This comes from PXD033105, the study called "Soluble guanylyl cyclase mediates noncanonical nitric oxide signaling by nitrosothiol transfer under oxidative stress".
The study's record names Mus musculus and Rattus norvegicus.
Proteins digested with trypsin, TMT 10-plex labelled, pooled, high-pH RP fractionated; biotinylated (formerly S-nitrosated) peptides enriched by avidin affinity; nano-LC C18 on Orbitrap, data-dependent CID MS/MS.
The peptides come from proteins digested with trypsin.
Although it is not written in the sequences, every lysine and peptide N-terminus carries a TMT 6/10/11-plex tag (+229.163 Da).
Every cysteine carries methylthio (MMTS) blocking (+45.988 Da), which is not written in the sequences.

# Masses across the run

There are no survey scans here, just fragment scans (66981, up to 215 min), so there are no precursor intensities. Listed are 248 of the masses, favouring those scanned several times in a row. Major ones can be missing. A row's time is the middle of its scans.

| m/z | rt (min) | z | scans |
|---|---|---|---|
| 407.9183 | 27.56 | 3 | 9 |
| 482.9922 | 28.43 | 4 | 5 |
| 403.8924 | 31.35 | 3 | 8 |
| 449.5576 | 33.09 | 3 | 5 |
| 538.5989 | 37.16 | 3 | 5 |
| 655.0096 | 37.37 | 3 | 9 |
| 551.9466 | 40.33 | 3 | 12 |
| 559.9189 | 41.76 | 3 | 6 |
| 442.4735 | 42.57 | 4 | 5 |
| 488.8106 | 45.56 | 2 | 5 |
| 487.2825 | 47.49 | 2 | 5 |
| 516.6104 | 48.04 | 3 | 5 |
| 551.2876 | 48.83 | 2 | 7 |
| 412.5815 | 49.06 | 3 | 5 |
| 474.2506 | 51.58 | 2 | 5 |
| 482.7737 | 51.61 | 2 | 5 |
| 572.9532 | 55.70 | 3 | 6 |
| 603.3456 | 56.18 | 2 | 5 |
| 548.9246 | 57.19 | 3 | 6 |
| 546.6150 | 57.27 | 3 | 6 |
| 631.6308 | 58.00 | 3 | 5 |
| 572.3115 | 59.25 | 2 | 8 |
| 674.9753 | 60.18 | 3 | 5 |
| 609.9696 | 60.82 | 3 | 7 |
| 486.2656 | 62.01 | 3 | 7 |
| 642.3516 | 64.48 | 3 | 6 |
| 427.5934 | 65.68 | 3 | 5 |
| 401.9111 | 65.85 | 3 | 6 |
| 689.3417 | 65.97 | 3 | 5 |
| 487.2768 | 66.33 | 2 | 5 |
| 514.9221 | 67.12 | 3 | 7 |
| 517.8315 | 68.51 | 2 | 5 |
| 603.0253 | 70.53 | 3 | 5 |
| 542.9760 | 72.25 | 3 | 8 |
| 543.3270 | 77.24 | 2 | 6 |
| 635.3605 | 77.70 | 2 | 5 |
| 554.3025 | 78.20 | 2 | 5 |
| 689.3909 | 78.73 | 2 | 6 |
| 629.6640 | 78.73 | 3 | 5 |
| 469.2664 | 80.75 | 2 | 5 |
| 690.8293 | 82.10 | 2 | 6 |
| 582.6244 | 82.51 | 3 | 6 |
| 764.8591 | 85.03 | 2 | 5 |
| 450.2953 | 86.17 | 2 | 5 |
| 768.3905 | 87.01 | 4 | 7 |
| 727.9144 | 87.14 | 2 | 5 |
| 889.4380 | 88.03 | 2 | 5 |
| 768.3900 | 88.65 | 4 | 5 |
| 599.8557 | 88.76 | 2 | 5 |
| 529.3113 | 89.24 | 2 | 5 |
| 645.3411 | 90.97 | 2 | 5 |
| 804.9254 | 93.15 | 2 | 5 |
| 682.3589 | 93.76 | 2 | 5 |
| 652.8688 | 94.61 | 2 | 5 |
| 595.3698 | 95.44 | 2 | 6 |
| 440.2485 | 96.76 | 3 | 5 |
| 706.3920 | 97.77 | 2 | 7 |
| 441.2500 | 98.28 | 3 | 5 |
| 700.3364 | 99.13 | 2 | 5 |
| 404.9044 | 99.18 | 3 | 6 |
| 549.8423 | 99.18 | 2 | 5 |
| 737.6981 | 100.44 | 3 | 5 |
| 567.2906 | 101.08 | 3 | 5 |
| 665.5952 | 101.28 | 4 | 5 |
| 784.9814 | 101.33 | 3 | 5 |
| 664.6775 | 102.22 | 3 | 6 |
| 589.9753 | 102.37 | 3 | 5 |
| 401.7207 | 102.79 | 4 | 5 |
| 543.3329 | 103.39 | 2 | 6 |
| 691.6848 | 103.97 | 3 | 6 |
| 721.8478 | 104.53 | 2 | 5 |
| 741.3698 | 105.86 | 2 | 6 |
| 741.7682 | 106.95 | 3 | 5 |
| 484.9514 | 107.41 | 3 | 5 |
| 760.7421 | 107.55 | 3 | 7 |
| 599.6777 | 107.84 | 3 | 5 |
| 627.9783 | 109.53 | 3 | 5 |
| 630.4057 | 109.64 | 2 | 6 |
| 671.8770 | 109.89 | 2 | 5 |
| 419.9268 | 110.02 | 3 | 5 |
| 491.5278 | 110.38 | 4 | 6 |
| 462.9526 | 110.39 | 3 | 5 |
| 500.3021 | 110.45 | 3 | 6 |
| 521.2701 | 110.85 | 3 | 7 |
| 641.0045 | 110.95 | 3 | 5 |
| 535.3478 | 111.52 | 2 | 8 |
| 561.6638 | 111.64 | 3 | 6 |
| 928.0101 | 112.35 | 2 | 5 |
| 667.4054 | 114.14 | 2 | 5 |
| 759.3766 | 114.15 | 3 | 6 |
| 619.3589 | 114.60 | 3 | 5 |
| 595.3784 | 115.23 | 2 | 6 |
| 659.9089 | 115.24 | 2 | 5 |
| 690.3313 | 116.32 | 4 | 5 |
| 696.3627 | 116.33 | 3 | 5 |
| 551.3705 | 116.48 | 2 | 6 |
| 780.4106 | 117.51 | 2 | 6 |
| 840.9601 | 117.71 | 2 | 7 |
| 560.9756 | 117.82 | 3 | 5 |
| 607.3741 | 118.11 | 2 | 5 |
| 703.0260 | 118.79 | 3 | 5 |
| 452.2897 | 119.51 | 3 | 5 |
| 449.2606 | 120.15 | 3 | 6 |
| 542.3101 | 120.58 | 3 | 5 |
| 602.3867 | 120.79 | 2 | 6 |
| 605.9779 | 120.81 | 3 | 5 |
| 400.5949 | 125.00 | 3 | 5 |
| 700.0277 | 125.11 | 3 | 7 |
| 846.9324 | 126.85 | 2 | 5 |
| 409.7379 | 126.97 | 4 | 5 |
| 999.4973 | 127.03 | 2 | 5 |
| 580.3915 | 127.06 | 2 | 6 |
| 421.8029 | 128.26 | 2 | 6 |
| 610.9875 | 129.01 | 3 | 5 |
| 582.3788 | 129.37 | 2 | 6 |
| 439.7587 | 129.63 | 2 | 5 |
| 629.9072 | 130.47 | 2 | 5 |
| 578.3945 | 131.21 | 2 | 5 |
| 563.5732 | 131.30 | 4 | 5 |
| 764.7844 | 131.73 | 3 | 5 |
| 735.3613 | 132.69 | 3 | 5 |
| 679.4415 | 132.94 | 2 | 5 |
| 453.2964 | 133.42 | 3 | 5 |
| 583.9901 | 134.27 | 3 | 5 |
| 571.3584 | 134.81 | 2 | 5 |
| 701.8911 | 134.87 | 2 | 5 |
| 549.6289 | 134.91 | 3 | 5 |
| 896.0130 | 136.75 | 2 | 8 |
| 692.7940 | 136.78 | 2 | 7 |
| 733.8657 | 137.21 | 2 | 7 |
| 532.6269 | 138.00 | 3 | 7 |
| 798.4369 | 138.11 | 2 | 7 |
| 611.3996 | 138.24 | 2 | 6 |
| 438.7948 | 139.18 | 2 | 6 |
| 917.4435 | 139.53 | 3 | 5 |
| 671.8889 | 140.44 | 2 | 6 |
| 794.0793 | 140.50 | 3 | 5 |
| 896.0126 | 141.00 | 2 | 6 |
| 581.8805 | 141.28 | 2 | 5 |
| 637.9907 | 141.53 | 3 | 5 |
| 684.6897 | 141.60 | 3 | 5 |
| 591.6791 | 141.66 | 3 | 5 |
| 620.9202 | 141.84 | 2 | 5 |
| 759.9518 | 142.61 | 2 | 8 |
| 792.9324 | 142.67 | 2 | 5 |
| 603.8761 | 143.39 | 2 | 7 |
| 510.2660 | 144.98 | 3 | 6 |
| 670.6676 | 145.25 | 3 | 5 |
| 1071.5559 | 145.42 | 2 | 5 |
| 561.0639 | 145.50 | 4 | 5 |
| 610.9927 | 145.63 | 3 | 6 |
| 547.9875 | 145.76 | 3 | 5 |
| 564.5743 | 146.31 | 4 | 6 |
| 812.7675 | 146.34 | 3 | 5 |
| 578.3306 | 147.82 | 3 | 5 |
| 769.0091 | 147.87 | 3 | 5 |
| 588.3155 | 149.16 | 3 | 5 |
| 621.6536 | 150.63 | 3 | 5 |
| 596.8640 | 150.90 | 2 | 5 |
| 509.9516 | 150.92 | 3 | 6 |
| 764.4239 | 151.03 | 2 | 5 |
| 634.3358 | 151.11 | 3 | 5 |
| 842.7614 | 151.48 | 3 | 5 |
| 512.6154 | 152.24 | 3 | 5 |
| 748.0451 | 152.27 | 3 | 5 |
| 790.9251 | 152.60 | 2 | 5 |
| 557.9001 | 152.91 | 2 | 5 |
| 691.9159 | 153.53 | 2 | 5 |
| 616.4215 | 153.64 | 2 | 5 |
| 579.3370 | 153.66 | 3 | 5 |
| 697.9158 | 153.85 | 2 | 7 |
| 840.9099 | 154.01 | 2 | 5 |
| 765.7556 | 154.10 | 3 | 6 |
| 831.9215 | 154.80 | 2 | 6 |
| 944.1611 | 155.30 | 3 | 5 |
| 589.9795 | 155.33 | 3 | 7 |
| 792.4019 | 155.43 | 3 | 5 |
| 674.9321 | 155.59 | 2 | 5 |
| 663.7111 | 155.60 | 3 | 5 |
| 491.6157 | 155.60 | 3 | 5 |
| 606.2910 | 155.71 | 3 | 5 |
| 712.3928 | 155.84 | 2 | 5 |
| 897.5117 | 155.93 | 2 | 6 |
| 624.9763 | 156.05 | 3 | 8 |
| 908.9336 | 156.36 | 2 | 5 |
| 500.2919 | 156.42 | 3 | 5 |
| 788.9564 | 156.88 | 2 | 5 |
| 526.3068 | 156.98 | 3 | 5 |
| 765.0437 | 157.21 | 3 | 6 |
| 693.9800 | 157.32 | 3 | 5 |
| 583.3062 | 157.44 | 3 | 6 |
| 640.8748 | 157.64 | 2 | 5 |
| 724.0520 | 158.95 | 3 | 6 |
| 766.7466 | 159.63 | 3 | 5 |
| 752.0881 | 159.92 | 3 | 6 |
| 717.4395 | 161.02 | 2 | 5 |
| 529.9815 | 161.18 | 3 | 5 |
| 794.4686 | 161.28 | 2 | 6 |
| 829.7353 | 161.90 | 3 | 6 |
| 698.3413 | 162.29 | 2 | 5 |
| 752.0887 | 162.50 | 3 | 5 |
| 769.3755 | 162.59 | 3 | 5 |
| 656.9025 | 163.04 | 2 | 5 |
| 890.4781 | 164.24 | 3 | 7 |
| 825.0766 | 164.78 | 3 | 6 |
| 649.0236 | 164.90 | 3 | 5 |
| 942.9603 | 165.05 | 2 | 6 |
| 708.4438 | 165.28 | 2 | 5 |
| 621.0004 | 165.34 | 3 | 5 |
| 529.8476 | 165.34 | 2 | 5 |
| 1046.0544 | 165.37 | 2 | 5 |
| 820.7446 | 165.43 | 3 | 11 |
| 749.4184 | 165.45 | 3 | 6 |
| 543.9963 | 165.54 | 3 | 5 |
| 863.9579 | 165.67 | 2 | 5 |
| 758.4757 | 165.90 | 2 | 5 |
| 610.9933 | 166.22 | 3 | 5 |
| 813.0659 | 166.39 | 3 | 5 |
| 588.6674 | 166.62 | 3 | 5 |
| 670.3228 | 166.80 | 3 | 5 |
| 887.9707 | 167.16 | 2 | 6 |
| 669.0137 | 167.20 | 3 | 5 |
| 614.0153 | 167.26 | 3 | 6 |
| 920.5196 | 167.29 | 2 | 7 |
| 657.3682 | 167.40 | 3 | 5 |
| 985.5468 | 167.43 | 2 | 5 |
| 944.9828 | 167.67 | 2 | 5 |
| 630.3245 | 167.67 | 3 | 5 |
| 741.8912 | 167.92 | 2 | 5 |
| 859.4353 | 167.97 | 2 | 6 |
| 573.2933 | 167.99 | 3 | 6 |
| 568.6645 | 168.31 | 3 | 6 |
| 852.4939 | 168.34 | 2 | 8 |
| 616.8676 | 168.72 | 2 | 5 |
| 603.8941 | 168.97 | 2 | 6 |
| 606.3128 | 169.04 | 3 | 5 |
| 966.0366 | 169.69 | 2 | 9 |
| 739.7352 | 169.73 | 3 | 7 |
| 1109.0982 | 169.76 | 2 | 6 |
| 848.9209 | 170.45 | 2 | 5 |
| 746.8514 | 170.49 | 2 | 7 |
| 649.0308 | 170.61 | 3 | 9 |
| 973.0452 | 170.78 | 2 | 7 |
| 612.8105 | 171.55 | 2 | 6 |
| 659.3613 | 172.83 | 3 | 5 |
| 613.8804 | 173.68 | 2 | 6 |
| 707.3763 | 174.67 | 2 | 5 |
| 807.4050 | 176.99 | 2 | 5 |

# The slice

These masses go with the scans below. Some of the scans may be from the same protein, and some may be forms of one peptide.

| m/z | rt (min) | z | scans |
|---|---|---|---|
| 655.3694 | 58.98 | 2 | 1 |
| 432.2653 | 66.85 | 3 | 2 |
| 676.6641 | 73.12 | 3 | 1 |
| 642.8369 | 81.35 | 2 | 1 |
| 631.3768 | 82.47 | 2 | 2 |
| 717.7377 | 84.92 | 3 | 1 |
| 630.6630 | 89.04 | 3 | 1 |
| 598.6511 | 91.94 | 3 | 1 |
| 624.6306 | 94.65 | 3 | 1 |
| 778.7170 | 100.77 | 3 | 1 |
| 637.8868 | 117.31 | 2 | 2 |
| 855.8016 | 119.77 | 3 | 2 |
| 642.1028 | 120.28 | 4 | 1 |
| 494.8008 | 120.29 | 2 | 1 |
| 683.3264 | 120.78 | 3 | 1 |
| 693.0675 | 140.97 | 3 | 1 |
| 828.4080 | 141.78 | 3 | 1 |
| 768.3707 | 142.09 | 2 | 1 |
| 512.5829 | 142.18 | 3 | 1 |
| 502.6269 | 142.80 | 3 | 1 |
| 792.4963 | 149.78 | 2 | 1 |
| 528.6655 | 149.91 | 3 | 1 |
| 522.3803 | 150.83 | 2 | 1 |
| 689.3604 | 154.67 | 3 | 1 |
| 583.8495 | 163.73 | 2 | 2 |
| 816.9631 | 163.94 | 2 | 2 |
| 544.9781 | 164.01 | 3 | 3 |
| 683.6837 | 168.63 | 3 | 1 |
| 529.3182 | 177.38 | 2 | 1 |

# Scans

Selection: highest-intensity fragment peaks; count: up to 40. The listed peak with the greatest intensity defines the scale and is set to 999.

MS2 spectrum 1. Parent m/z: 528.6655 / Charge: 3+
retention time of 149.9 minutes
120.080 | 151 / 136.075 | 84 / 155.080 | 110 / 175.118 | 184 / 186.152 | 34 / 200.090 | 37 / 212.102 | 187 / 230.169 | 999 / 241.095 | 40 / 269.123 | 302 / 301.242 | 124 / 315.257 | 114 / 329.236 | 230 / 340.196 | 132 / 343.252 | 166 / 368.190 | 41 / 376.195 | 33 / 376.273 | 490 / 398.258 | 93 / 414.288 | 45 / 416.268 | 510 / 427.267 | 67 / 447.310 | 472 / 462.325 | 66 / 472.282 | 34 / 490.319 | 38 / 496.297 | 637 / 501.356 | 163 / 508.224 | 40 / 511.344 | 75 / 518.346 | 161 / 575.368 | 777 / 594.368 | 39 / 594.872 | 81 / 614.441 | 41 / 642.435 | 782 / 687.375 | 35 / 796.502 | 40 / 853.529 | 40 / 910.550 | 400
Possible peptides: {"VSLLPGGGVGAAK": "99%"}
Identified fragments:
m/z 376.273: y1
m/z 447.310: y2
m/z 518.346: y3
m/z 575.368: y4
m/z 329.236: b1
m/z 416.268: b2
m/z 642.435: b4
m/z 796.502: b6
m/z 853.529: b7
m/z 910.550: b8
m/z 398.258: b2-H2O
m/z 511.344: b3-H2O
m/z 301.242: a1
m/z 501.356: a3
m/z 614.441: a4
m/z 155.080: PG internal
m/z 212.102: PGG internal
m/z 269.123: PGGG internal
m/z 368.190: PGGGV internal
m/z 230.169: whole tag

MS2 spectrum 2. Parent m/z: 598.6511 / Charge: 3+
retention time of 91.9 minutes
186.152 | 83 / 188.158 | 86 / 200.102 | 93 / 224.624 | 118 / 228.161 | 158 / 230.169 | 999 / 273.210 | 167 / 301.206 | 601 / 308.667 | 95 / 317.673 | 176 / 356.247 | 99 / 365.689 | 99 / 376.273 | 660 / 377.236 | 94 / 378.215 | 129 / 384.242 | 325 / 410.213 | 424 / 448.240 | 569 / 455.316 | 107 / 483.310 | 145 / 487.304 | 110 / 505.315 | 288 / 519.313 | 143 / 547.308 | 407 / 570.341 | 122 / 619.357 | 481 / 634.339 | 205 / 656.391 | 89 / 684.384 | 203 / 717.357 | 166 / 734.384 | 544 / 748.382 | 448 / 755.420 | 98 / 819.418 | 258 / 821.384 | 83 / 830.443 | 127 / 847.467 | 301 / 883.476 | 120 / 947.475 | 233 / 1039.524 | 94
Possible peptides: {"AM(ox)VSNAQLDNEK": "99%"}
Identified fragments:
m/z 376.273: y1
m/z 505.315: y2
m/z 619.357: y3
m/z 734.384: y4
m/z 847.467: y5
m/z 301.206: b1
m/z 448.240: b2
m/z 547.308: b3
m/z 634.339: b4
m/z 748.382: b5
m/z 819.418: b6
m/z 947.475: b7
m/z 487.304: y2-H2O
m/z 717.357: y4-NH3
m/z 830.443: y5-NH3
m/z 384.242: b2-CH4SO
m/z 483.310: b3-CH4SO
m/z 570.341: b4-CH4SO
m/z 684.384: b5-CH4SO
m/z 755.420: b6-CH4SO
m/z 883.476: b7-CH4SO
m/z 273.210: a1
m/z 519.313: a3
m/z 200.102: AQ internal
m/z 230.169: whole tag

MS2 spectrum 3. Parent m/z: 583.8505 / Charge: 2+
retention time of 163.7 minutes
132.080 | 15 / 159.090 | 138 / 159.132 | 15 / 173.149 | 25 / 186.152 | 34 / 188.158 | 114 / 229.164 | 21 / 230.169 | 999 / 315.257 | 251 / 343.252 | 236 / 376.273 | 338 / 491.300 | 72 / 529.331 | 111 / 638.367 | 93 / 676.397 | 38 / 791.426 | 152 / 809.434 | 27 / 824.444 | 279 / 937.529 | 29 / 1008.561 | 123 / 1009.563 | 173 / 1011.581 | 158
Possible peptides: no peptide assigned

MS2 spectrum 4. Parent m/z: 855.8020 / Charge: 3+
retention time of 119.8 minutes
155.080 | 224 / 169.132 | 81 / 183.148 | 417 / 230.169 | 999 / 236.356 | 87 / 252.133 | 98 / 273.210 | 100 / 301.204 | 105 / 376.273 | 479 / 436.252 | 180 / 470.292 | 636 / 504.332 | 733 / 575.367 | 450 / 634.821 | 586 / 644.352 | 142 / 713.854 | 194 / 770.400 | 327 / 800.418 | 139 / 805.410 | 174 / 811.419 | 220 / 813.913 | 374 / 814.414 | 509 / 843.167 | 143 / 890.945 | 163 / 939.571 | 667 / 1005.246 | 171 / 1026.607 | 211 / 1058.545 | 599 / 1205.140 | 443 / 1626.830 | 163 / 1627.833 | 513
Possible peptides: {"AENQRPVEDSALSPGPLAGAK": "90%"}
Identified fragments:
m/z 376.273: y1
m/z 504.332: y3
m/z 575.367: y4
m/z 939.571: y8
m/z 470.292: y8++
m/z 1026.607: y9
m/z 301.204: b1
m/z 634.821: b9++
m/z 713.854: b11++
m/z 770.400: b12++
m/z 1626.830: b13
m/z 813.913: b13++
m/z 890.945: b15++
m/z 811.419: b5-NH3
m/z 273.210: a1
m/z 155.080: PG internal
m/z 252.133: PGP internal
m/z 436.252: PGPLA internal
m/z 230.169: whole tag
m/z 814.414: b13++ M+1

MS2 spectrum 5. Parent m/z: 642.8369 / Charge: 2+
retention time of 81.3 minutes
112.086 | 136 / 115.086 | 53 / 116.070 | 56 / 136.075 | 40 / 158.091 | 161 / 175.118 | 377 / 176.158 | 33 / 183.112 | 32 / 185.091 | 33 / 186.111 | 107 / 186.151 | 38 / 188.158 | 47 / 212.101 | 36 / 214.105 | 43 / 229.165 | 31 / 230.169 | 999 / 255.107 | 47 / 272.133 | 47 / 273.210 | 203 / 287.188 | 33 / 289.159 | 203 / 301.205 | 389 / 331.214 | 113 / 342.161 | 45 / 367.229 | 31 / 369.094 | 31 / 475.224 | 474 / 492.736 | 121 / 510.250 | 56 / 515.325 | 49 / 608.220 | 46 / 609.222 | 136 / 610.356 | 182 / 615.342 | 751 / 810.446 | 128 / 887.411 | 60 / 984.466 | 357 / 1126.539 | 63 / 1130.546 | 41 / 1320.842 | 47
Possible peptides: {"APPSLDGENR": "98%"}
Identified fragments:
m/z 175.118: y1
m/z 289.159: y2
m/z 475.224: y4
m/z 887.411: y8
m/z 984.466: y9
m/z 492.736: y9++
m/z 301.205: b1
m/z 810.446: b6
m/z 158.091: y1-NH3
m/z 272.133: y2-NH3
m/z 273.210: a1
m/z 185.091: PS internal
m/z 510.250: PPSLD internal
m/z 112.086: immonium R-NH3
m/z 230.169: whole tag

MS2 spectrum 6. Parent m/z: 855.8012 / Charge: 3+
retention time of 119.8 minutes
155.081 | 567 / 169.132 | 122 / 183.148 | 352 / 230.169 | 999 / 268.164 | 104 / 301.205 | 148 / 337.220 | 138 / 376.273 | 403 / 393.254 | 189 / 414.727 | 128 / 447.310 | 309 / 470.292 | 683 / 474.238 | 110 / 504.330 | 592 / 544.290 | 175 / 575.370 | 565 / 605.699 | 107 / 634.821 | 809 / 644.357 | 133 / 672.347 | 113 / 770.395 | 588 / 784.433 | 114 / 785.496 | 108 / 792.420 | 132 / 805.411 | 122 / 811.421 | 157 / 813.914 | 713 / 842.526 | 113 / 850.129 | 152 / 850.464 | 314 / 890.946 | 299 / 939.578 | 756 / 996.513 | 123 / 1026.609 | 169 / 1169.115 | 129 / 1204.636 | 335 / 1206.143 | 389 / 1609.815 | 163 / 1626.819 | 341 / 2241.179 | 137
The same precursor as scan 4 and at about the same time. Recurring here: scan 4's b13++, b15++, y1, y3, y4, y8, y8++ and y9.
Possible peptides: {"AENQRPVEDSALSPGPLAGAK": "99%"}
Identified fragments:
m/z 376.273: y1
m/z 447.310: y2
m/z 504.330: y3
m/z 575.370: y4
m/z 785.496: y6
m/z 393.254: y6++
m/z 842.526: y7
m/z 939.578: y8
m/z 470.292: y8++
m/z 1026.609: y9
m/z 301.205: b1
m/z 544.290: b3
m/z 672.347: b4
m/z 414.727: b5++
m/z 634.821: b9++
m/z 770.395: b12++
m/z 1626.819: b13
m/z 813.914: b13++
m/z 890.946: b15++
m/z 811.421: b5-NH3
m/z 644.357: a4
m/z 850.129: parent-NH3+++
m/z 155.081: PG internal
m/z 268.164: GPL internal
m/z 230.169: whole tag
m/z 850.464: parent-NH3+++ M+1

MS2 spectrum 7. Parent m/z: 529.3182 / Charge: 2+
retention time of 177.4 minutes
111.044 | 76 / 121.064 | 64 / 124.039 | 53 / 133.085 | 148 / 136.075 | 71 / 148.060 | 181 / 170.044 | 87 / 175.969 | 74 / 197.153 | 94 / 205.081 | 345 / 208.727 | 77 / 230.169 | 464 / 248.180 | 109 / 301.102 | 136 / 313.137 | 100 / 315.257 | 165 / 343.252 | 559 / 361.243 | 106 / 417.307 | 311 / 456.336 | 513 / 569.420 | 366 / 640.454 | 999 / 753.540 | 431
Possible peptides: not identified

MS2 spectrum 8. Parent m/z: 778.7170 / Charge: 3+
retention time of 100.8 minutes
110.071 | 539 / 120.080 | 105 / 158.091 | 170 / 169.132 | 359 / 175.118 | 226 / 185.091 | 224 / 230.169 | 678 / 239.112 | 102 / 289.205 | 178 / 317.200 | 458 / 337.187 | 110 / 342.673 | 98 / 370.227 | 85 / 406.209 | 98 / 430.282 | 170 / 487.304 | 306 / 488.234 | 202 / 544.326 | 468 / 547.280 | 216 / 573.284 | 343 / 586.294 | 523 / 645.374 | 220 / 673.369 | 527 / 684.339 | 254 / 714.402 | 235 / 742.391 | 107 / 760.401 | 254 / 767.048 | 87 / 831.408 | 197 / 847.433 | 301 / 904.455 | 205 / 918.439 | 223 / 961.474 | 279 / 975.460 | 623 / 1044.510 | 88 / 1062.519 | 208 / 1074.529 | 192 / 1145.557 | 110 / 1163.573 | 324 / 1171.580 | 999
Possible peptides: {"SLGGESSGGTTPVGSFHTEAAR": "99%"}
Identified fragments:
m/z 175.118: y1
m/z 547.280: y5
m/z 684.339: y6
m/z 342.673: y6++
m/z 831.408: y7
m/z 918.439: y8
m/z 975.460: y9
m/z 488.234: y9++
m/z 1074.529: y10
m/z 1171.580: y11
m/z 586.294: y11++
m/z 317.200: b1
m/z 430.282: b2
m/z 487.304: b3
m/z 544.326: b4
m/z 673.369: b5
m/z 760.401: b6
m/z 847.433: b7
m/z 904.455: b8
m/z 961.474: b9
m/z 1062.519: b10
m/z 1163.573: b11
m/z 158.091: y1-NH3
m/z 742.391: b6-H2O
m/z 1044.510: b10-H2O
m/z 1145.557: b11-H2O
m/z 289.205: a1
m/z 645.374: a5
m/z 239.112: HT internal
m/z 110.071: immonium H
m/z 120.080: immonium F
m/z 230.169: whole tag

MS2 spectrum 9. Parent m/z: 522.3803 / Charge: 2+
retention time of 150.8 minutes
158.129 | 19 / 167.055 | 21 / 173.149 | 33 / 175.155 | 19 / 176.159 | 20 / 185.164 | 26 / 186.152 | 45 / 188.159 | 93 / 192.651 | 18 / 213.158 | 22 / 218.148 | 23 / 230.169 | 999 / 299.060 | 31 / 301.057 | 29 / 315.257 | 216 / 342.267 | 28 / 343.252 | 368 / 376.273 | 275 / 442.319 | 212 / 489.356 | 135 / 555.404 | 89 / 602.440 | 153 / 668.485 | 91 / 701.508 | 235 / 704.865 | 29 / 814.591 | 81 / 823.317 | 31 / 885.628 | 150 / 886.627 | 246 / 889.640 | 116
Possible peptides: no reliable match

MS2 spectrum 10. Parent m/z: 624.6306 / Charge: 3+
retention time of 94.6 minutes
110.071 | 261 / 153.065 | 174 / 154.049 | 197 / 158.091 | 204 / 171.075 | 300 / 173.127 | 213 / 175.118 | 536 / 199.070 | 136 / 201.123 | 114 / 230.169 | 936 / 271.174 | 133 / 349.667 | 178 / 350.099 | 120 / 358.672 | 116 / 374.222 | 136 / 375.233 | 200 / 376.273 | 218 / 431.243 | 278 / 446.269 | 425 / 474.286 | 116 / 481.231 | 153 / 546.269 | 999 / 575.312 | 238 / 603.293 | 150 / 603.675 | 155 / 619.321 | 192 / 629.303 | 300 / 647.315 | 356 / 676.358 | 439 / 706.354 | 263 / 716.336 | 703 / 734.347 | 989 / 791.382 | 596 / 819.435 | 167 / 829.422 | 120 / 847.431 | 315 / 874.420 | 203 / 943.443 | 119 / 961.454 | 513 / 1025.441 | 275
Possible peptides: {"GSGDTSISM(ox)DTEASIR": "99%"}
Identified fragments:
m/z 175.118: y1
m/z 375.233: y3
m/z 446.269: y4
m/z 575.312: y5
m/z 676.358: y6
m/z 791.382: y7
m/z 374.222: b2
m/z 431.243: b3
m/z 546.269: b4
m/z 647.315: b5
m/z 734.347: b6
m/z 847.431: b7
m/z 158.091: y1-NH3
m/z 271.174: y2-NH3
m/z 874.420: y8-CH4SO
m/z 961.454: y9-CH4SO
m/z 629.303: b5-H2O
m/z 716.336: b6-H2O
m/z 829.422: b7-H2O
m/z 619.321: a5
m/z 706.354: a6
m/z 819.435: a7
m/z 603.293: parent-CH4SO+++
m/z 173.127: SI-CO internal
m/z 201.123: SI internal
m/z 350.099: SM(ox)D internal
m/z 230.169: whole tag

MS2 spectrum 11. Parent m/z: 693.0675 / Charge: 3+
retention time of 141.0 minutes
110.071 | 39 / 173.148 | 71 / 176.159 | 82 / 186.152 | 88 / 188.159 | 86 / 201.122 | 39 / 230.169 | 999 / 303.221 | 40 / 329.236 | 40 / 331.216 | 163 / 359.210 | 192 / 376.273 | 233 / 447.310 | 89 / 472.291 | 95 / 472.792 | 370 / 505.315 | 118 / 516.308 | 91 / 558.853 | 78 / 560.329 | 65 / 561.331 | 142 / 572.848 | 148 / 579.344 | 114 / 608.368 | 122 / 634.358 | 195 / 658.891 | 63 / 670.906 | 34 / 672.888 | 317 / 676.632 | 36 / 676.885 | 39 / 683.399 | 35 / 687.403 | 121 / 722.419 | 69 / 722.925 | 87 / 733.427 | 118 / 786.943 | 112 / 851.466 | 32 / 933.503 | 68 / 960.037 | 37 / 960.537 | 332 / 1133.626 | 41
Possible peptides: {"EIKDSLAEVEEK": "99%"}
Identified fragments:
m/z 376.273: y1
m/z 505.315: y2
m/z 634.358: y3
m/z 733.427: y4
m/z 933.503: y6
m/z 1133.626: y8
m/z 359.210: b1
m/z 472.291: b2
m/z 472.792: b4++
m/z 516.308: b5++
m/z 572.848: b6++
m/z 608.368: b7++
m/z 672.888: b8++
m/z 722.419: b9++
m/z 786.943: b10++
m/z 851.466: b11++
m/z 331.216: a1
m/z 201.122: SL internal
m/z 230.169: whole tag
m/z 722.925: b9++ M+1

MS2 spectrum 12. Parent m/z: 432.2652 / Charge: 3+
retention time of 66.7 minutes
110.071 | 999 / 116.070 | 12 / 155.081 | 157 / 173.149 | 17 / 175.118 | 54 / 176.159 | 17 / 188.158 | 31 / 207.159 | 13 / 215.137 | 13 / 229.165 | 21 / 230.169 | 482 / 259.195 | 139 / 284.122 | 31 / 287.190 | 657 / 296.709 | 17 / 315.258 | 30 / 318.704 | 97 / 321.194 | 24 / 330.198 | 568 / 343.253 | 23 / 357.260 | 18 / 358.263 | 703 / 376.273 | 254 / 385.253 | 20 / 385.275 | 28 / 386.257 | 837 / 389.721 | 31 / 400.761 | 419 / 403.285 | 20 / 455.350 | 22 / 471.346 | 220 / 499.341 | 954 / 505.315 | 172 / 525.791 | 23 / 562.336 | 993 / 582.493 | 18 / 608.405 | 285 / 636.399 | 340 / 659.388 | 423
Possible peptides: {"GVLHPGEK": "99%"}
Identified fragments:
m/z 376.273: y1
m/z 505.315: y2
m/z 562.336: y3
m/z 659.388: y4
m/z 330.198: y4++
m/z 287.190: b1
m/z 386.257: b2
m/z 499.341: b3
m/z 636.399: b4
m/z 318.704: b4++
m/z 321.194: y4-H2O++
m/z 389.721: y5-H2O++
m/z 259.195: a1
m/z 358.263: a2
m/z 471.346: a3
m/z 608.405: a4
m/z 155.081: PG internal
m/z 284.122: PGE internal
m/z 110.071: immonium H
m/z 230.169: whole tag

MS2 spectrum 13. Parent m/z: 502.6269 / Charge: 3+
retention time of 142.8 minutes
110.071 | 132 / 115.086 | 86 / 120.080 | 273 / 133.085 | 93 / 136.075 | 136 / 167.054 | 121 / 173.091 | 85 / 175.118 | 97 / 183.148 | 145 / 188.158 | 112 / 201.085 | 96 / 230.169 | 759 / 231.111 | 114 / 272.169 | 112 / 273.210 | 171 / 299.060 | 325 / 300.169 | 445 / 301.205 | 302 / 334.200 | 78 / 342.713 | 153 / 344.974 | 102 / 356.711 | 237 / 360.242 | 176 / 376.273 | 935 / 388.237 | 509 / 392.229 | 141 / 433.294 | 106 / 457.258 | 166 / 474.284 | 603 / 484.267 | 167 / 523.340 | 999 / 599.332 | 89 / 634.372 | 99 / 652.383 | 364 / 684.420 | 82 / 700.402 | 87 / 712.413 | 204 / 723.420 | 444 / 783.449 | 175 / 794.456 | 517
Possible peptides: {"ASNPLAAEFK": "99%"}
Identified fragments:
m/z 376.273: y1
m/z 523.340: y2
m/z 652.383: y3
m/z 723.420: y4
m/z 794.456: y5
m/z 301.205: b1
m/z 388.237: b2
m/z 599.332: b4
m/z 712.413: b5
m/z 783.449: b6
m/z 634.372: y3-H2O
m/z 484.267: b3-H2O
m/z 273.210: a1
m/z 360.242: a2
m/z 474.284: a3
m/z 684.420: a5
m/z 173.091: AE-CO internal
m/z 201.085: AE internal
m/z 120.080: immonium F
m/z 230.169: whole tag

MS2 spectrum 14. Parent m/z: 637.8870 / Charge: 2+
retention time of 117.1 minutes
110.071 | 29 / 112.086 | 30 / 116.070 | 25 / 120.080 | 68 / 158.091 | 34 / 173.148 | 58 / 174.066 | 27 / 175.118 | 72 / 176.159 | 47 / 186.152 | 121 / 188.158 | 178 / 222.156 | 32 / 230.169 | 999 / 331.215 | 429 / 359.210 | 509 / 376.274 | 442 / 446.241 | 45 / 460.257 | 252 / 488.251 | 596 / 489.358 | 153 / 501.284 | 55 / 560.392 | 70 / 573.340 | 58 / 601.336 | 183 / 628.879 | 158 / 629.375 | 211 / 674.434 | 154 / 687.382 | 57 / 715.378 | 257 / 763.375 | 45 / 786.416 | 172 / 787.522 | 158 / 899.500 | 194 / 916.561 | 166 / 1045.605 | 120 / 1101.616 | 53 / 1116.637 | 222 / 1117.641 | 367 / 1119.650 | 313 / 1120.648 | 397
Possible peptides: {"EELNALK": "99%"}
Identified fragments:
m/z 376.274: y1
m/z 489.358: y2
m/z 560.392: y3
m/z 674.434: y4
m/z 787.522: y5
m/z 916.561: y6
m/z 359.210: b1
m/z 488.251: b2
m/z 601.336: b3
m/z 715.378: b4
m/z 786.416: b5
m/z 899.500: b6
m/z 331.215: a1
m/z 460.257: a2
m/z 573.340: a3
m/z 687.382: a4
m/z 628.879: parent-H2O++
m/z 629.375: parent-NH3++
m/z 230.169: whole tag

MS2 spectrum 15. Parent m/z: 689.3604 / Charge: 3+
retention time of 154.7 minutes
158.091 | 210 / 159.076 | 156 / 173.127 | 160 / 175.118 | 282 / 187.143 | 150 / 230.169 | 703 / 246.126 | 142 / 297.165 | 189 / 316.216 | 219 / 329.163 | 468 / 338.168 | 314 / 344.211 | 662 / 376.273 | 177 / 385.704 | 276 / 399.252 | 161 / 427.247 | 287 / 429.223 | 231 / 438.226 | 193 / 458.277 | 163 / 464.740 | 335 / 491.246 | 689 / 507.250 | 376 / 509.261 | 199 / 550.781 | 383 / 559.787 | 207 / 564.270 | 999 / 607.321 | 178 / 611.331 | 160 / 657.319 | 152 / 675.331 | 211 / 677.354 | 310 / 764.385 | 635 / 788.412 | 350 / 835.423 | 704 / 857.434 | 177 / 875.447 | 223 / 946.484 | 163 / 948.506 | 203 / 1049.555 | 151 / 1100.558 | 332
Possible peptides: {"NM(ox)PSLSAATLASLGGTSSR": "99%"}
Identified fragments:
m/z 175.118: y1
m/z 507.250: y5
m/z 564.270: y6
m/z 677.354: y7
m/z 764.385: y8
m/z 835.423: y9
m/z 948.506: y10
m/z 1049.555: y11
m/z 344.211: b1
m/z 491.246: b2
m/z 675.331: b4
m/z 788.412: b5
m/z 875.447: b6
m/z 946.484: b7
m/z 158.091: y1-NH3
m/z 427.247: b2-CH4SO
m/z 611.331: b4-CH4SO
m/z 657.319: b4-H2O
m/z 857.434: b6-H2O
m/z 1100.558: b9-H2O
m/z 316.216: a1
m/z 159.076: SA internal
m/z 230.169: whole tag

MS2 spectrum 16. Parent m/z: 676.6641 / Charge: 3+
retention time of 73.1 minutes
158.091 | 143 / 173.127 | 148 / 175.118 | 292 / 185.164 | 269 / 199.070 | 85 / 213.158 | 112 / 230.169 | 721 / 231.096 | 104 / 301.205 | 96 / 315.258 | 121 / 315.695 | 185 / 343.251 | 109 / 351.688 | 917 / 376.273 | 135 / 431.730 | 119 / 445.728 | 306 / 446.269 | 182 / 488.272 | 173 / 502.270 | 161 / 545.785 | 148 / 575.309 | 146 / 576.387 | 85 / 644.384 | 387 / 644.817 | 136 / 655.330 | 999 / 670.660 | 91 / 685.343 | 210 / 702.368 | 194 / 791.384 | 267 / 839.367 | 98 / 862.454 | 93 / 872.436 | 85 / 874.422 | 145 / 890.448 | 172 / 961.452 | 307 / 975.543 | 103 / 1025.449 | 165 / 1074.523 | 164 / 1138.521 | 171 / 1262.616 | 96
Compared with scan 10, the neutral mass is about 156.10 Da heavier. Shared peaks include that scan's y1, y4, y5 and y7. Moved by the same mass: that scan's b4 to 702.368 (b5 here), b6 to 890.448 (b7 here).
Possible peptides: {"RGSGDTSISM(ox)DTEASIR": "99%"}
Identified fragments:
m/z 175.118: y1
m/z 446.269: y4
m/z 575.309: y5
m/z 791.384: y7
m/z 1025.449: y9
m/z 702.368: b5
m/z 351.688: b5++
m/z 890.448: b7
m/z 445.728: b7++
m/z 502.270: b8++
m/z 545.785: b9++
m/z 158.091: y1-NH3
m/z 874.422: y8-CH4SO
m/z 961.452: y9-CH4SO
m/z 1262.616: y12-CH4SO
m/z 685.343: b5-NH3
m/z 872.436: b7-H2O
m/z 862.454: a7
m/z 655.330: parent-CH4SO+++
m/z 670.660: parent-H2O+++
m/z 231.096: TE internal
m/z 230.169: whole tag

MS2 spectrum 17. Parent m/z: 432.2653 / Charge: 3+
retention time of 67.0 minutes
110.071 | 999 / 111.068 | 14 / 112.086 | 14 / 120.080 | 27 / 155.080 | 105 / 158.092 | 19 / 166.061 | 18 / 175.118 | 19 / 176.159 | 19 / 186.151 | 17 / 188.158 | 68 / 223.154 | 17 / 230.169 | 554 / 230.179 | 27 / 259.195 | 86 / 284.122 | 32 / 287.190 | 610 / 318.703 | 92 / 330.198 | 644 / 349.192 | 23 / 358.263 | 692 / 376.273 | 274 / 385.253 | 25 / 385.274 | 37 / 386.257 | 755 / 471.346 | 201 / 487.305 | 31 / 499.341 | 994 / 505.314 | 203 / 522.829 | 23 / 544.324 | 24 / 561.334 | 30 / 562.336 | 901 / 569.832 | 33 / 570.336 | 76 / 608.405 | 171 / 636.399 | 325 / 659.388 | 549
Same precursor as scan 12 and at about the same time. Recurring here: scan 12's b3, b4, b4++, y1, y2, y3, y4 and y4++.
Possible peptides: {"GVLHPGEK": "99%"}
Identified fragments:
m/z 376.273: y1
m/z 505.314: y2
m/z 562.336: y3
m/z 659.388: y4
m/z 330.198: y4++
m/z 287.190: b1
m/z 386.257: b2
m/z 499.341: b3
m/z 636.399: b4
m/z 318.703: b4++
m/z 487.305: y2-H2O
m/z 544.324: y3-H2O
m/z 259.195: a1
m/z 358.263: a2
m/z 471.346: a3
m/z 608.405: a4
m/z 155.080: PG internal
m/z 284.122: PGE internal
m/z 110.071: immonium H
m/z 230.169: whole tag

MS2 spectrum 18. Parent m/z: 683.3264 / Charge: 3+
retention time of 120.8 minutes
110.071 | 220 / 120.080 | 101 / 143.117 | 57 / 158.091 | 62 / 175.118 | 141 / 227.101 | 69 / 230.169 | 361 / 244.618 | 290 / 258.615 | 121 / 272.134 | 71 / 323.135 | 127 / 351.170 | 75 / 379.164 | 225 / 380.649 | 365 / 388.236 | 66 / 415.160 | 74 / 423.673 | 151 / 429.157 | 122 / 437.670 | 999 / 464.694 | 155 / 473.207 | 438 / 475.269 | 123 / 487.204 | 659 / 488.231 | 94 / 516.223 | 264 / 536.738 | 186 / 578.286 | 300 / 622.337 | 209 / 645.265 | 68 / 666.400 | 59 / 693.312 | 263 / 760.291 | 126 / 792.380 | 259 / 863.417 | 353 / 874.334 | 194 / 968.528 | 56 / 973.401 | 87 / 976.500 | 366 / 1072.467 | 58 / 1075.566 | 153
Possible peptides: {"CHEDNVVLAVDSTTNR": "99%"}
Identified fragments:
m/z 175.118: y1
m/z 578.286: y5
m/z 693.312: y6
m/z 792.380: y7
m/z 863.417: y8
m/z 976.500: y9
m/z 1075.566: y10
m/z 379.164: b1
m/z 516.223: b2
m/z 258.615: b2++
m/z 645.265: b3
m/z 323.135: b3++
m/z 760.291: b4
m/z 380.649: b4++
m/z 874.334: b5
m/z 437.670: b5++
m/z 973.401: b6
m/z 487.204: b6++
m/z 1072.467: b7
m/z 536.738: b7++
m/z 158.091: y1-NH3
m/z 272.134: y2-NH3
m/z 429.157: b5-NH3++
m/z 351.170: a1
m/z 488.231: a2
m/z 110.071: immonium H
m/z 230.169: whole tag

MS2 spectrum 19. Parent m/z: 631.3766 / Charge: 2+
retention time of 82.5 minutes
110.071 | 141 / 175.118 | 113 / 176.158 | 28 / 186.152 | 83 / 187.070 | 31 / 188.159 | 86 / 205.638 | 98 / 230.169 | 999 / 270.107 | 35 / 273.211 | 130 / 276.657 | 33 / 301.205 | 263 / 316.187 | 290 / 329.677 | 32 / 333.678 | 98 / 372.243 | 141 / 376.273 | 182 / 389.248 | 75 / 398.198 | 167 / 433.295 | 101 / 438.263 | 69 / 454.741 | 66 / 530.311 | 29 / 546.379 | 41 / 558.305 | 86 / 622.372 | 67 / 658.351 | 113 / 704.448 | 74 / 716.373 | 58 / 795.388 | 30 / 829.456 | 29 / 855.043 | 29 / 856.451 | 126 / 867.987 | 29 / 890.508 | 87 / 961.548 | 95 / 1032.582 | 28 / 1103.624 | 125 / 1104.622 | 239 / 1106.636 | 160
Possible peptides: {"AAGEGTLGK": "99%"}
Identified fragments:
m/z 376.273: y1
m/z 433.295: y2
m/z 546.379: y3
m/z 704.448: y5
m/z 890.508: y7
m/z 961.548: y8
m/z 301.205: b1
m/z 372.243: b2
m/z 558.305: b4
m/z 716.373: b6
m/z 829.456: b7
m/z 273.211: a1
m/z 530.311: a4
m/z 622.372: parent-H2O++
m/z 230.169: whole tag

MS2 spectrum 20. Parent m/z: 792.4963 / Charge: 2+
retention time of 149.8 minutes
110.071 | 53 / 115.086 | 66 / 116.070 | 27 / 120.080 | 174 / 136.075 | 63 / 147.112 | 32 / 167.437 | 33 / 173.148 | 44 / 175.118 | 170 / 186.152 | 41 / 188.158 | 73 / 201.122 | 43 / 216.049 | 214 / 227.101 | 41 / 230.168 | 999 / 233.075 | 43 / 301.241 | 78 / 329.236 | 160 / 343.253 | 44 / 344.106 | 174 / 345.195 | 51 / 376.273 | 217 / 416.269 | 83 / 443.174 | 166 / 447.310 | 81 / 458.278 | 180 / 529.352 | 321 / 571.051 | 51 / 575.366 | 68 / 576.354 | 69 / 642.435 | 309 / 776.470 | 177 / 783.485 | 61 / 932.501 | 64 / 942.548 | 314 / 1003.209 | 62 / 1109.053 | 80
The same neutral mass as scan 1, in a different charge state and at about the same time. The peaks in common include scan 1's b1, b2, b4, y1, y2 and y4.
Possible peptides: {"VSLLPGGGVGAAK": "99%"}
Identified fragments:
m/z 376.273: y1
m/z 447.310: y2
m/z 575.366: y4
m/z 942.548: y9
m/z 329.236: b1
m/z 416.269: b2
m/z 529.352: b3
m/z 642.435: b4
m/z 576.354: y11-NH3++
m/z 301.241: a1
m/z 783.485: parent-H2O++
m/z 230.168: whole tag

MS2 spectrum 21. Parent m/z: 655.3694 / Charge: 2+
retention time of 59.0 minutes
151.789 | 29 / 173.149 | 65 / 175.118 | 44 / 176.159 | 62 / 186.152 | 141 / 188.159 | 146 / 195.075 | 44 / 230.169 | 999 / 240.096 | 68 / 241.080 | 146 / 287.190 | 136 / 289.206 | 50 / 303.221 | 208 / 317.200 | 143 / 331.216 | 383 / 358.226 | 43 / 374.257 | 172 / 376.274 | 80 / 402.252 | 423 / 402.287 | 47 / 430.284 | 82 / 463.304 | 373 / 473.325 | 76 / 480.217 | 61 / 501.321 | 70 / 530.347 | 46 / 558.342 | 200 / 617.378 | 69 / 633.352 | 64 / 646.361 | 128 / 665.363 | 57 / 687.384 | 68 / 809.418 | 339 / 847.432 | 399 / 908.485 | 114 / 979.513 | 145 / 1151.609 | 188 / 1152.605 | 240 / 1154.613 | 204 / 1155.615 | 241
Possible peptides: {"TAVGSSDSK": "99%"}
Identified fragments:
m/z 376.274: y1
m/z 463.304: y2
m/z 665.363: y4
m/z 809.418: y6
m/z 908.485: y7
m/z 979.513: y8
m/z 331.216: b1
m/z 402.252: b2
m/z 501.321: b3
m/z 558.342: b4
m/z 847.432: b7
m/z 303.221: a1
m/z 374.257: a2
m/z 473.325: a3
m/z 530.347: a4
m/z 646.361: parent-H2O++
m/z 230.169: whole tag

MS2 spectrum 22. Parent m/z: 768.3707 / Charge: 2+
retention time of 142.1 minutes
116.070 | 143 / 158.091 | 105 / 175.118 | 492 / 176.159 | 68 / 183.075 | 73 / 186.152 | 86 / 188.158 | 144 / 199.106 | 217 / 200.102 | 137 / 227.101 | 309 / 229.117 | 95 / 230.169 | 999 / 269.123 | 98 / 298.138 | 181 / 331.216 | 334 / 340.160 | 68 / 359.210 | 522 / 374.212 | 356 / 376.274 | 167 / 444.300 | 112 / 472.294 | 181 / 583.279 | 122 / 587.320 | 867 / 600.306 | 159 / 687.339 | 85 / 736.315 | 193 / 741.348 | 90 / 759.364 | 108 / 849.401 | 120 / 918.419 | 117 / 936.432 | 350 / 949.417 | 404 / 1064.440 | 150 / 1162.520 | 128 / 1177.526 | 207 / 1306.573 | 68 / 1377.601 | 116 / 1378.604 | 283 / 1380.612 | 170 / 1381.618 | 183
Possible peptides: {"EIDCLSPEAQR": "99%"}
Identified fragments:
m/z 175.118: y1
m/z 374.212: y3
m/z 600.306: y5
m/z 687.339: y6
m/z 949.417: y8
m/z 1064.440: y9
m/z 1177.526: y10
m/z 359.210: b1
m/z 472.294: b2
m/z 587.320: b3
m/z 736.315: b4
m/z 849.401: b5
m/z 936.432: b6
m/z 1162.520: b8
m/z 158.091: y1-NH3
m/z 583.279: y5-NH3
m/z 918.419: b6-H2O
m/z 331.216: a1
m/z 444.300: a2
m/z 759.364: parent-H2O++
m/z 199.106: PE-CO internal
m/z 200.102: AQ internal
m/z 227.101: PE internal
m/z 229.117: ID internal
m/z 298.138: PEA internal
m/z 230.169: whole tag

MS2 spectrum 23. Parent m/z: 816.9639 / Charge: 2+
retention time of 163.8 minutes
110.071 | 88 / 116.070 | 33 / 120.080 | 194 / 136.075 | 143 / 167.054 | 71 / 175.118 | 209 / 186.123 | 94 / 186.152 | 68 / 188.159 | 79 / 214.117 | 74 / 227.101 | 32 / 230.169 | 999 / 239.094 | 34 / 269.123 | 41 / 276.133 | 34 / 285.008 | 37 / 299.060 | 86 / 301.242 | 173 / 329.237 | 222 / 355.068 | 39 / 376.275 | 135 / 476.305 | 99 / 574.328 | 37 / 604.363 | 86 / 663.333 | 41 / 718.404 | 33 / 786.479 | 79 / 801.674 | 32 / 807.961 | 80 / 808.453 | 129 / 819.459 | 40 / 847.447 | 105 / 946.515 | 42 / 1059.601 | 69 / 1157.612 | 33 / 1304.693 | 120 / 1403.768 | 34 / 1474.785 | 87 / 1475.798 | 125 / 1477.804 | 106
Possible peptides: {"VFQNEVLGTLQR": "99%"}
Identified fragments:
m/z 175.118: y1
m/z 574.328: y5
m/z 786.479: y7
m/z 1157.612: y10
m/z 1304.693: y11
m/z 329.237: b1
m/z 476.305: b2
m/z 604.363: b3
m/z 718.404: b4
m/z 847.447: b5
m/z 946.515: b6
m/z 1059.601: b7
m/z 301.242: a1
m/z 807.961: parent-H2O++
m/z 808.453: parent-NH3++
m/z 276.133: FQ internal
m/z 120.080: immonium F
m/z 230.169: whole tag

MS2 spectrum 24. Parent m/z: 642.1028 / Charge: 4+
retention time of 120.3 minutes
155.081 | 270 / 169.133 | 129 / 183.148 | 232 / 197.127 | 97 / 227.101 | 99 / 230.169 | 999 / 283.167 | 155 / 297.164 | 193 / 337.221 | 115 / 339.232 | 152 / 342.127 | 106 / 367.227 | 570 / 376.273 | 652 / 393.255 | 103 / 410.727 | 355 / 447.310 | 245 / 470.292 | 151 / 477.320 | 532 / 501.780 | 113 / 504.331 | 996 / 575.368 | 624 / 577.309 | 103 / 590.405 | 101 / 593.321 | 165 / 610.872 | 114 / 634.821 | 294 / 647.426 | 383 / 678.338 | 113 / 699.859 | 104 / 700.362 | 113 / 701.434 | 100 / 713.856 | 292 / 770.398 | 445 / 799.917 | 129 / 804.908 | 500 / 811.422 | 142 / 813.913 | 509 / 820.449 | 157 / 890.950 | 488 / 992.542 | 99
The same neutral mass as scan 6, in a different charge state. Shared peaks include that scan's b13++, b15++, y1, y2, y3, y4, y6++ and y8++.
Possible peptides: {"AENQRPVEDSALSPGPLAGAK": "99%"}
Identified fragments:
m/z 376.273: y1
m/z 447.310: y2
m/z 504.331: y3
m/z 575.368: y4
m/z 393.255: y6++
m/z 470.292: y8++
m/z 577.309: b8++
m/z 634.821: b9++
m/z 678.338: b10++
m/z 713.856: b11++
m/z 770.398: b12++
m/z 813.913: b13++
m/z 890.950: b15++
m/z 811.422: b5-NH3
m/z 804.908: b13-H2O++
m/z 155.081: PG internal
m/z 169.133: PV-CO internal
m/z 197.127: PV internal
m/z 230.169: whole tag
Likely interfering peptide: HPELNISEEGITK (3+), giving y2 477.320, y3 590.405, b3 593.321, y4 647.426, b5 820.449, y7 992.542

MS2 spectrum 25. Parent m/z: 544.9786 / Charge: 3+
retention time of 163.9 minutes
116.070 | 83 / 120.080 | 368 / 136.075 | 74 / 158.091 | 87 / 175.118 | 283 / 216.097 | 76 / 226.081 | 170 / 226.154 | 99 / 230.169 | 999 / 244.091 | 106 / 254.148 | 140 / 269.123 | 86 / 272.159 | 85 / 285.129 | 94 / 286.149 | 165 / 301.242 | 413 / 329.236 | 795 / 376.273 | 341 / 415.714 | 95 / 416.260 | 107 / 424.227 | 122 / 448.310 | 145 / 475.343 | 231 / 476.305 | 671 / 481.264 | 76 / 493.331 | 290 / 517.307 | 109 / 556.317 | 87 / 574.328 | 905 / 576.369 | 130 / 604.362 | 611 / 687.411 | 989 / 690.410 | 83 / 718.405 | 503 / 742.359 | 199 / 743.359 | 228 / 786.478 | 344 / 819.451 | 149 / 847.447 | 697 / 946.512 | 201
Same neutral mass as scan 23, at another charge and at about the same time. Shared peaks include that scan's b2, b3, b4, b5, b6, y1, y5 and y7.
Possible peptides: {"VFQNEVLGTLQR": "99%"}
Identified fragments:
m/z 175.118: y1
m/z 416.260: y3
m/z 517.307: y4
m/z 574.328: y5
m/z 687.411: y6
m/z 786.478: y7
m/z 329.236: b1
m/z 476.305: b2
m/z 604.362: b3
m/z 718.405: b4
m/z 847.447: b5
m/z 946.512: b6
m/z 158.091: y1-NH3
m/z 286.149: y2-NH3
m/z 556.317: y5-H2O
m/z 301.242: a1
m/z 448.310: a2
m/z 576.369: a3
m/z 690.410: a4
m/z 819.451: a5
m/z 216.097: NE-CO internal
m/z 226.081: NE-H2O internal
m/z 244.091: NE internal
m/z 254.148: LGT-H2O internal
m/z 272.159: LGT internal
m/z 120.080: immonium F
m/z 230.169: whole tag

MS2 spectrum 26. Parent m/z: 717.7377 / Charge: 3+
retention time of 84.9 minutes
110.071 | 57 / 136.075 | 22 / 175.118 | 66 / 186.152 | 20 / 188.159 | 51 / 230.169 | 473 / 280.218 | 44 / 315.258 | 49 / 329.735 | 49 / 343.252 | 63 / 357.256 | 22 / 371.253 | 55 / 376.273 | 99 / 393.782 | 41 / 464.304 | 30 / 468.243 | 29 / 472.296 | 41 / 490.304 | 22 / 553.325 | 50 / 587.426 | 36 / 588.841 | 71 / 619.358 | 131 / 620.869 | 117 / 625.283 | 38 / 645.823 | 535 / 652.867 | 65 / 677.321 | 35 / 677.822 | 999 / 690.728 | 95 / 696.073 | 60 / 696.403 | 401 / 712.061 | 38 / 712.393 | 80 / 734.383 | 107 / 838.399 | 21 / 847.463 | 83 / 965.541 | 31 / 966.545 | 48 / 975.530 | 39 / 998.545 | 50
Relative to scan 2, the neutral mass is about 357.26 Da heavier. The peaks in common include that scan's y1, y3, y4 and y5.
Possible peptides: {"KAM(ox)VSNAQLDNEK": "99%"}
Identified fragments:
m/z 376.273: y1
m/z 619.358: y3
m/z 734.383: y4
m/z 847.463: y5
m/z 975.530: y6
m/z 587.426: b1
m/z 329.735: b2++
m/z 553.325: b6++
m/z 588.841: b7++
m/z 652.867: b8++
m/z 696.403: parent-CH4SO+++
m/z 712.061: parent-NH3+++
m/z 230.169: whole tag
m/z 712.393: parent-NH3+++ M+1

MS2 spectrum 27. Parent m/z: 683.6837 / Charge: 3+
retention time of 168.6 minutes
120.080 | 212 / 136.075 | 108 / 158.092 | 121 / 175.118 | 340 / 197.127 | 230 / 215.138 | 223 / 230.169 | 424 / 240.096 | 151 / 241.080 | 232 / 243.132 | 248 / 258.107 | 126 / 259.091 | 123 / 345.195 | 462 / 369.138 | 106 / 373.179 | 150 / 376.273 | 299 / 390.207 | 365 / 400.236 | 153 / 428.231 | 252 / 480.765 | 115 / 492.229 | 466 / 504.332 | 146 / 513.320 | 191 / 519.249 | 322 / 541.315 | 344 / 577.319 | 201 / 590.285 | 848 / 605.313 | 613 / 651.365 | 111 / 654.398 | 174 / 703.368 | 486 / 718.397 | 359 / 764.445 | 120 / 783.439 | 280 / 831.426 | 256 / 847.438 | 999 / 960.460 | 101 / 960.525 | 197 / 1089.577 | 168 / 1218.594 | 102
Possible peptides: {"DM(ox)LLELEEQLAESQR": "99%"}
Identified fragments:
m/z 175.118: y1
m/z 390.207: y3
m/z 519.249: y4
m/z 590.285: y5
m/z 703.368: y6
m/z 831.426: y7
m/z 960.460: y8
m/z 345.195: b1
m/z 492.229: b2
m/z 605.313: b3
m/z 718.397: b4
m/z 847.438: b5
m/z 960.525: b6
m/z 1218.594: b8
m/z 158.092: y1-NH3
m/z 373.179: y3-NH3
m/z 428.231: b2-CH4SO
m/z 541.315: b3-CH4SO
m/z 654.398: b4-CH4SO
m/z 783.439: b5-CH4SO
m/z 577.319: a3
m/z 215.138: LE-CO internal
m/z 240.096: EQ-H2O internal
m/z 241.080: EE-H2O internal
m/z 243.132: LE internal
m/z 258.107: EQ internal
m/z 259.091: EE internal
m/z 230.169: whole tag

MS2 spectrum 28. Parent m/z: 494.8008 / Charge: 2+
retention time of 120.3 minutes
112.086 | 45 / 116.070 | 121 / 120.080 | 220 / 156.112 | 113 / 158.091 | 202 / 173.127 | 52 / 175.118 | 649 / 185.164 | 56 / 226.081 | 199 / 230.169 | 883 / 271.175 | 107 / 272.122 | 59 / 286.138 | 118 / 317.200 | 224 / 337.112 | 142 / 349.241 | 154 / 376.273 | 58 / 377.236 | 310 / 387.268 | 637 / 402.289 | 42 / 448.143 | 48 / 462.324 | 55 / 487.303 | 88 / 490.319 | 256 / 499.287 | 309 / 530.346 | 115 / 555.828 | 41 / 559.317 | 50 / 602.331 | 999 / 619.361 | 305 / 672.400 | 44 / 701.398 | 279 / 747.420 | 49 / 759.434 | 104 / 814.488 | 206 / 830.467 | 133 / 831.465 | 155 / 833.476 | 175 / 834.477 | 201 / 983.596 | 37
Possible peptides: {"SLGDVLR": "99%"}
Identified fragments:
m/z 175.118: y1
m/z 387.268: y3
m/z 559.317: y5
m/z 672.400: y6
m/z 317.200: b1
m/z 487.303: b3
m/z 602.331: b4
m/z 701.398: b5
m/z 814.488: b6
m/z 158.091: y1-NH3
m/z 271.175: y2-NH3
m/z 402.289: a2
m/z 272.122: GDV internal
m/z 286.138: LGD internal
m/z 112.086: immonium R-NH3
m/z 230.169: whole tag

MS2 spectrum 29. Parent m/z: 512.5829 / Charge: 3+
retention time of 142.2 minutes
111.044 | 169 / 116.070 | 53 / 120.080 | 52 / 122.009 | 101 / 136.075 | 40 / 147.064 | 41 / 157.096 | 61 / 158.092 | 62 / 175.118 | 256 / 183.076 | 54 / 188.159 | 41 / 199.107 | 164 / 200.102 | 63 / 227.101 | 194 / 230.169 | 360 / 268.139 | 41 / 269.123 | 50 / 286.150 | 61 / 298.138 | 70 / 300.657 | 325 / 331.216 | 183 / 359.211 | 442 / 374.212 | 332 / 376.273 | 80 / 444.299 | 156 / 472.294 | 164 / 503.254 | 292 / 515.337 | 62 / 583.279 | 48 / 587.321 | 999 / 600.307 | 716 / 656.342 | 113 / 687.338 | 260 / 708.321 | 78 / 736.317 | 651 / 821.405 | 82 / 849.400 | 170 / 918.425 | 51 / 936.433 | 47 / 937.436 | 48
The same neutral mass as scan 22, at another charge and at about the same time. The peaks in common include scan 22's b3, b4, b5, b6, y1, y3, y5 and y6.
Possible peptides: {"EIDCLSPEAQR": "99%"}
Identified fragments:
m/z 175.118: y1
m/z 374.212: y3
m/z 503.254: y4
m/z 600.307: y5
m/z 300.657: y5++
m/z 687.338: y6
m/z 359.211: b1
m/z 472.294: b2
m/z 587.321: b3
m/z 736.317: b4
m/z 849.400: b5
m/z 936.433: b6
m/z 158.092: y1-NH3
m/z 286.150: y2-NH3
m/z 583.279: y5-NH3
m/z 918.425: b6-H2O
m/z 331.216: a1
m/z 444.299: a2
m/z 708.321: a4
m/z 821.405: a5
m/z 199.107: PE-CO internal
m/z 200.102: AQ internal
m/z 227.101: PE internal
m/z 298.138: PEA internal
m/z 230.169: whole tag
m/z 937.436: b6 M+1

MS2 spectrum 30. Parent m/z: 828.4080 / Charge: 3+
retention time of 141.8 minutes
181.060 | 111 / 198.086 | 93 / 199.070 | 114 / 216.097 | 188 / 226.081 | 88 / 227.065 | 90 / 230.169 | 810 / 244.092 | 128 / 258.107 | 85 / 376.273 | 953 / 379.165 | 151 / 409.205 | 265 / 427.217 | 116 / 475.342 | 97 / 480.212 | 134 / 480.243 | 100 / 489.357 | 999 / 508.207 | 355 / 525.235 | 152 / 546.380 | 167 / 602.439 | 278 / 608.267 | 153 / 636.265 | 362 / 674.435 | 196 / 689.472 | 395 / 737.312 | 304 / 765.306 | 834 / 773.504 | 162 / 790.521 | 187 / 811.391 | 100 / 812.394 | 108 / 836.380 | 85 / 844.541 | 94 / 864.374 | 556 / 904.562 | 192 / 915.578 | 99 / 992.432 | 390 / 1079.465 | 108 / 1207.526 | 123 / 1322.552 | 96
Possible peptides: {"CEQEVQSQDQENTSILK": "99%"}
Identified fragments:
m/z 376.273: y1
m/z 489.357: y2
m/z 602.439: y3
m/z 689.472: y4
m/z 790.521: y5
m/z 904.562: y6
m/z 379.165: b1
m/z 508.207: b2
m/z 636.265: b3
m/z 765.306: b4
m/z 864.374: b5
m/z 992.432: b6
m/z 1079.465: b7
m/z 1207.526: b8
m/z 1322.552: b9
m/z 480.212: a2
m/z 608.267: a3
m/z 737.312: a4
m/z 836.380: a5
m/z 198.086: QS-H2O internal
m/z 216.097: QS internal
m/z 244.092: QD internal
m/z 258.107: EQ internal
m/z 230.169: whole tag

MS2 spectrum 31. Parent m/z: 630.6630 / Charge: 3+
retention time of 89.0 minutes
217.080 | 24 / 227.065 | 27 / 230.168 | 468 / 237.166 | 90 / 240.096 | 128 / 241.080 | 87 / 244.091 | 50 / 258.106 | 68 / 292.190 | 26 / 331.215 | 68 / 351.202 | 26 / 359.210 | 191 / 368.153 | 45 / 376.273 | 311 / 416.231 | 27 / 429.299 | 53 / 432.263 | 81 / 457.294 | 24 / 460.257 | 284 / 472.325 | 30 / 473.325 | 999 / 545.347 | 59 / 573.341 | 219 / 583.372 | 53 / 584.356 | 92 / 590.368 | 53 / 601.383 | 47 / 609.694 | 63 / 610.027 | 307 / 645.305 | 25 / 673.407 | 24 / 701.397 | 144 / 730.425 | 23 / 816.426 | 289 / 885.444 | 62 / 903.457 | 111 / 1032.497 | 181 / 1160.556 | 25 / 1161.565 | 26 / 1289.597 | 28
Possible peptides: {"ETLQDSEQEQPK": "99%"}
Identified fragments:
m/z 376.273: y1
m/z 473.325: y2
m/z 237.166: y2++
m/z 601.383: y3
m/z 730.425: y4
m/z 359.210: b1
m/z 460.257: b2
m/z 573.341: b3
m/z 701.397: b4
m/z 816.426: b5
m/z 903.457: b6
m/z 1032.497: b7
m/z 1160.556: b8
m/z 1289.597: b9
m/z 583.372: y3-H2O
m/z 584.356: y3-NH3
m/z 885.444: b6-H2O
m/z 331.215: a1
m/z 432.263: a2
m/z 545.347: a3
m/z 673.407: a4
m/z 217.080: SE internal
m/z 240.096: EQ-H2O internal
m/z 244.091: QD internal
m/z 258.106: EQ internal
m/z 230.168: whole tag
m/z 1161.565: b8 M+1

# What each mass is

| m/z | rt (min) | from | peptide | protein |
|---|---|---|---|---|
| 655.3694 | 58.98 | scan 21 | TAVGSSDSK | Arhgef11 |
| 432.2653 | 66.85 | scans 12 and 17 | GVLHPGEK | Lrrfip1 |
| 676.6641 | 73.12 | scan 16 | RGSGDTSISM(ox)DTEASIR | Lrrfip1 |
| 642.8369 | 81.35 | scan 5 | APPSLDGENR | Arhgef11 |
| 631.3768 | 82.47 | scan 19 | AAGEGTLGK | Lrrfip1 |
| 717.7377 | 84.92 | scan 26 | KAM(ox)VSNAQLDNEK | Lrrfip1 (or a close relative) |
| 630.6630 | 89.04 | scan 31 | ETLQDSEQEQPK | Lrrfip1 |
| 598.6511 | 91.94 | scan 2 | AM(ox)VSNAQLDNEK | Lrrfip1 (or a close relative) |
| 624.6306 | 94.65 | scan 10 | GSGDTSISM(ox)DTEASIR | Lrrfip1 |
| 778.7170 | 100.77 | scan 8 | SLGGESSGGTTPVGSFHTEAAR | Arhgef11 |
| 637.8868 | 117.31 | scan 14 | EELNALK | Lrrfip1 |
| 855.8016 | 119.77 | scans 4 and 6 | AENQRPVEDSALSPGPLAGAK | Lrrfip1 |
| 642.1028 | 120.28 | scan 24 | AENQRPVEDSALSPGPLAGAK | Lrrfip1 |
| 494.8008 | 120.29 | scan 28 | SLGDVLR | Eif2b5 |
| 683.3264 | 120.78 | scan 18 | CHEDNVVLAVDSTTNR | Eif2b5 |
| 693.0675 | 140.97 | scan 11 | EIKDSLAEVEEK | Lrrfip1 |
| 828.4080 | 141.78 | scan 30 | CEQEVQSQDQENTSILK | Lrrfip1 |
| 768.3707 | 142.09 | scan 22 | EIDCLSPEAQR | Lrrfip1 |
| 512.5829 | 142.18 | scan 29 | EIDCLSPEAQR | Lrrfip1 |
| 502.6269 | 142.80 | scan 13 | ASNPLAAEFK | Arhgef11 |
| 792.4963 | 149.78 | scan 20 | VSLLPGGGVGAAK | Arhgef11 |
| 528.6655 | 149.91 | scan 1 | VSLLPGGGVGAAK | Arhgef11 |
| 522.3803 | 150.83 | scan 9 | unassigned | - |
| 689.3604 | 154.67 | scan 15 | NM(ox)PSLSAATLASLGGTSSR | Lrrfip1 |
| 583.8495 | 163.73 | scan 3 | unassigned | - |
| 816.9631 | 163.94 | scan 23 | VFQNEVLGTLQR | Eif2b5 |
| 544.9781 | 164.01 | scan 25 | VFQNEVLGTLQR | Eif2b5 |
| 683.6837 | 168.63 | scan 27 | DM(ox)LLELEEQLAESQR | Lrrfip1 |
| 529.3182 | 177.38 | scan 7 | unassigned | - |

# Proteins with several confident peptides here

- Scans 1, 5, 8, 13, 20 and 21: 5 peptides of Rho guanine nucleotide exchange factor 11 (Arhgef11, Q9ES67, Rattus norvegicus). These scans cover residues 956-965, 1019-1027, 1173-1182, 1330-1342 and 1457-1478 of its 1527 residues.
- Scans 2, 4, 6, 10, 11, 12, 14, 15, 16, 17, 19, 22, 24, 26, 27, 29, 30 and 31: 14 peptides of Leucine-rich repeat flightless-interacting protein 1 (Lrrfip1, Q66HF9, Rattus norvegicus). These scans cover residues 11-21, 67-114, 117-129, 141-155, 227-242, 260-271 and 282-327 of its 738 residues. 2 of the peptides could also come from a close relative.
- Scans 18, 23, 25 and 28: 3 peptides of Translation initiation factor eIF2B subunit epsilon (Eif2b5, Q64350, Rattus norvegicus). These scans cover residues 125-131, 191-206 and 547-558 of its 716 residues.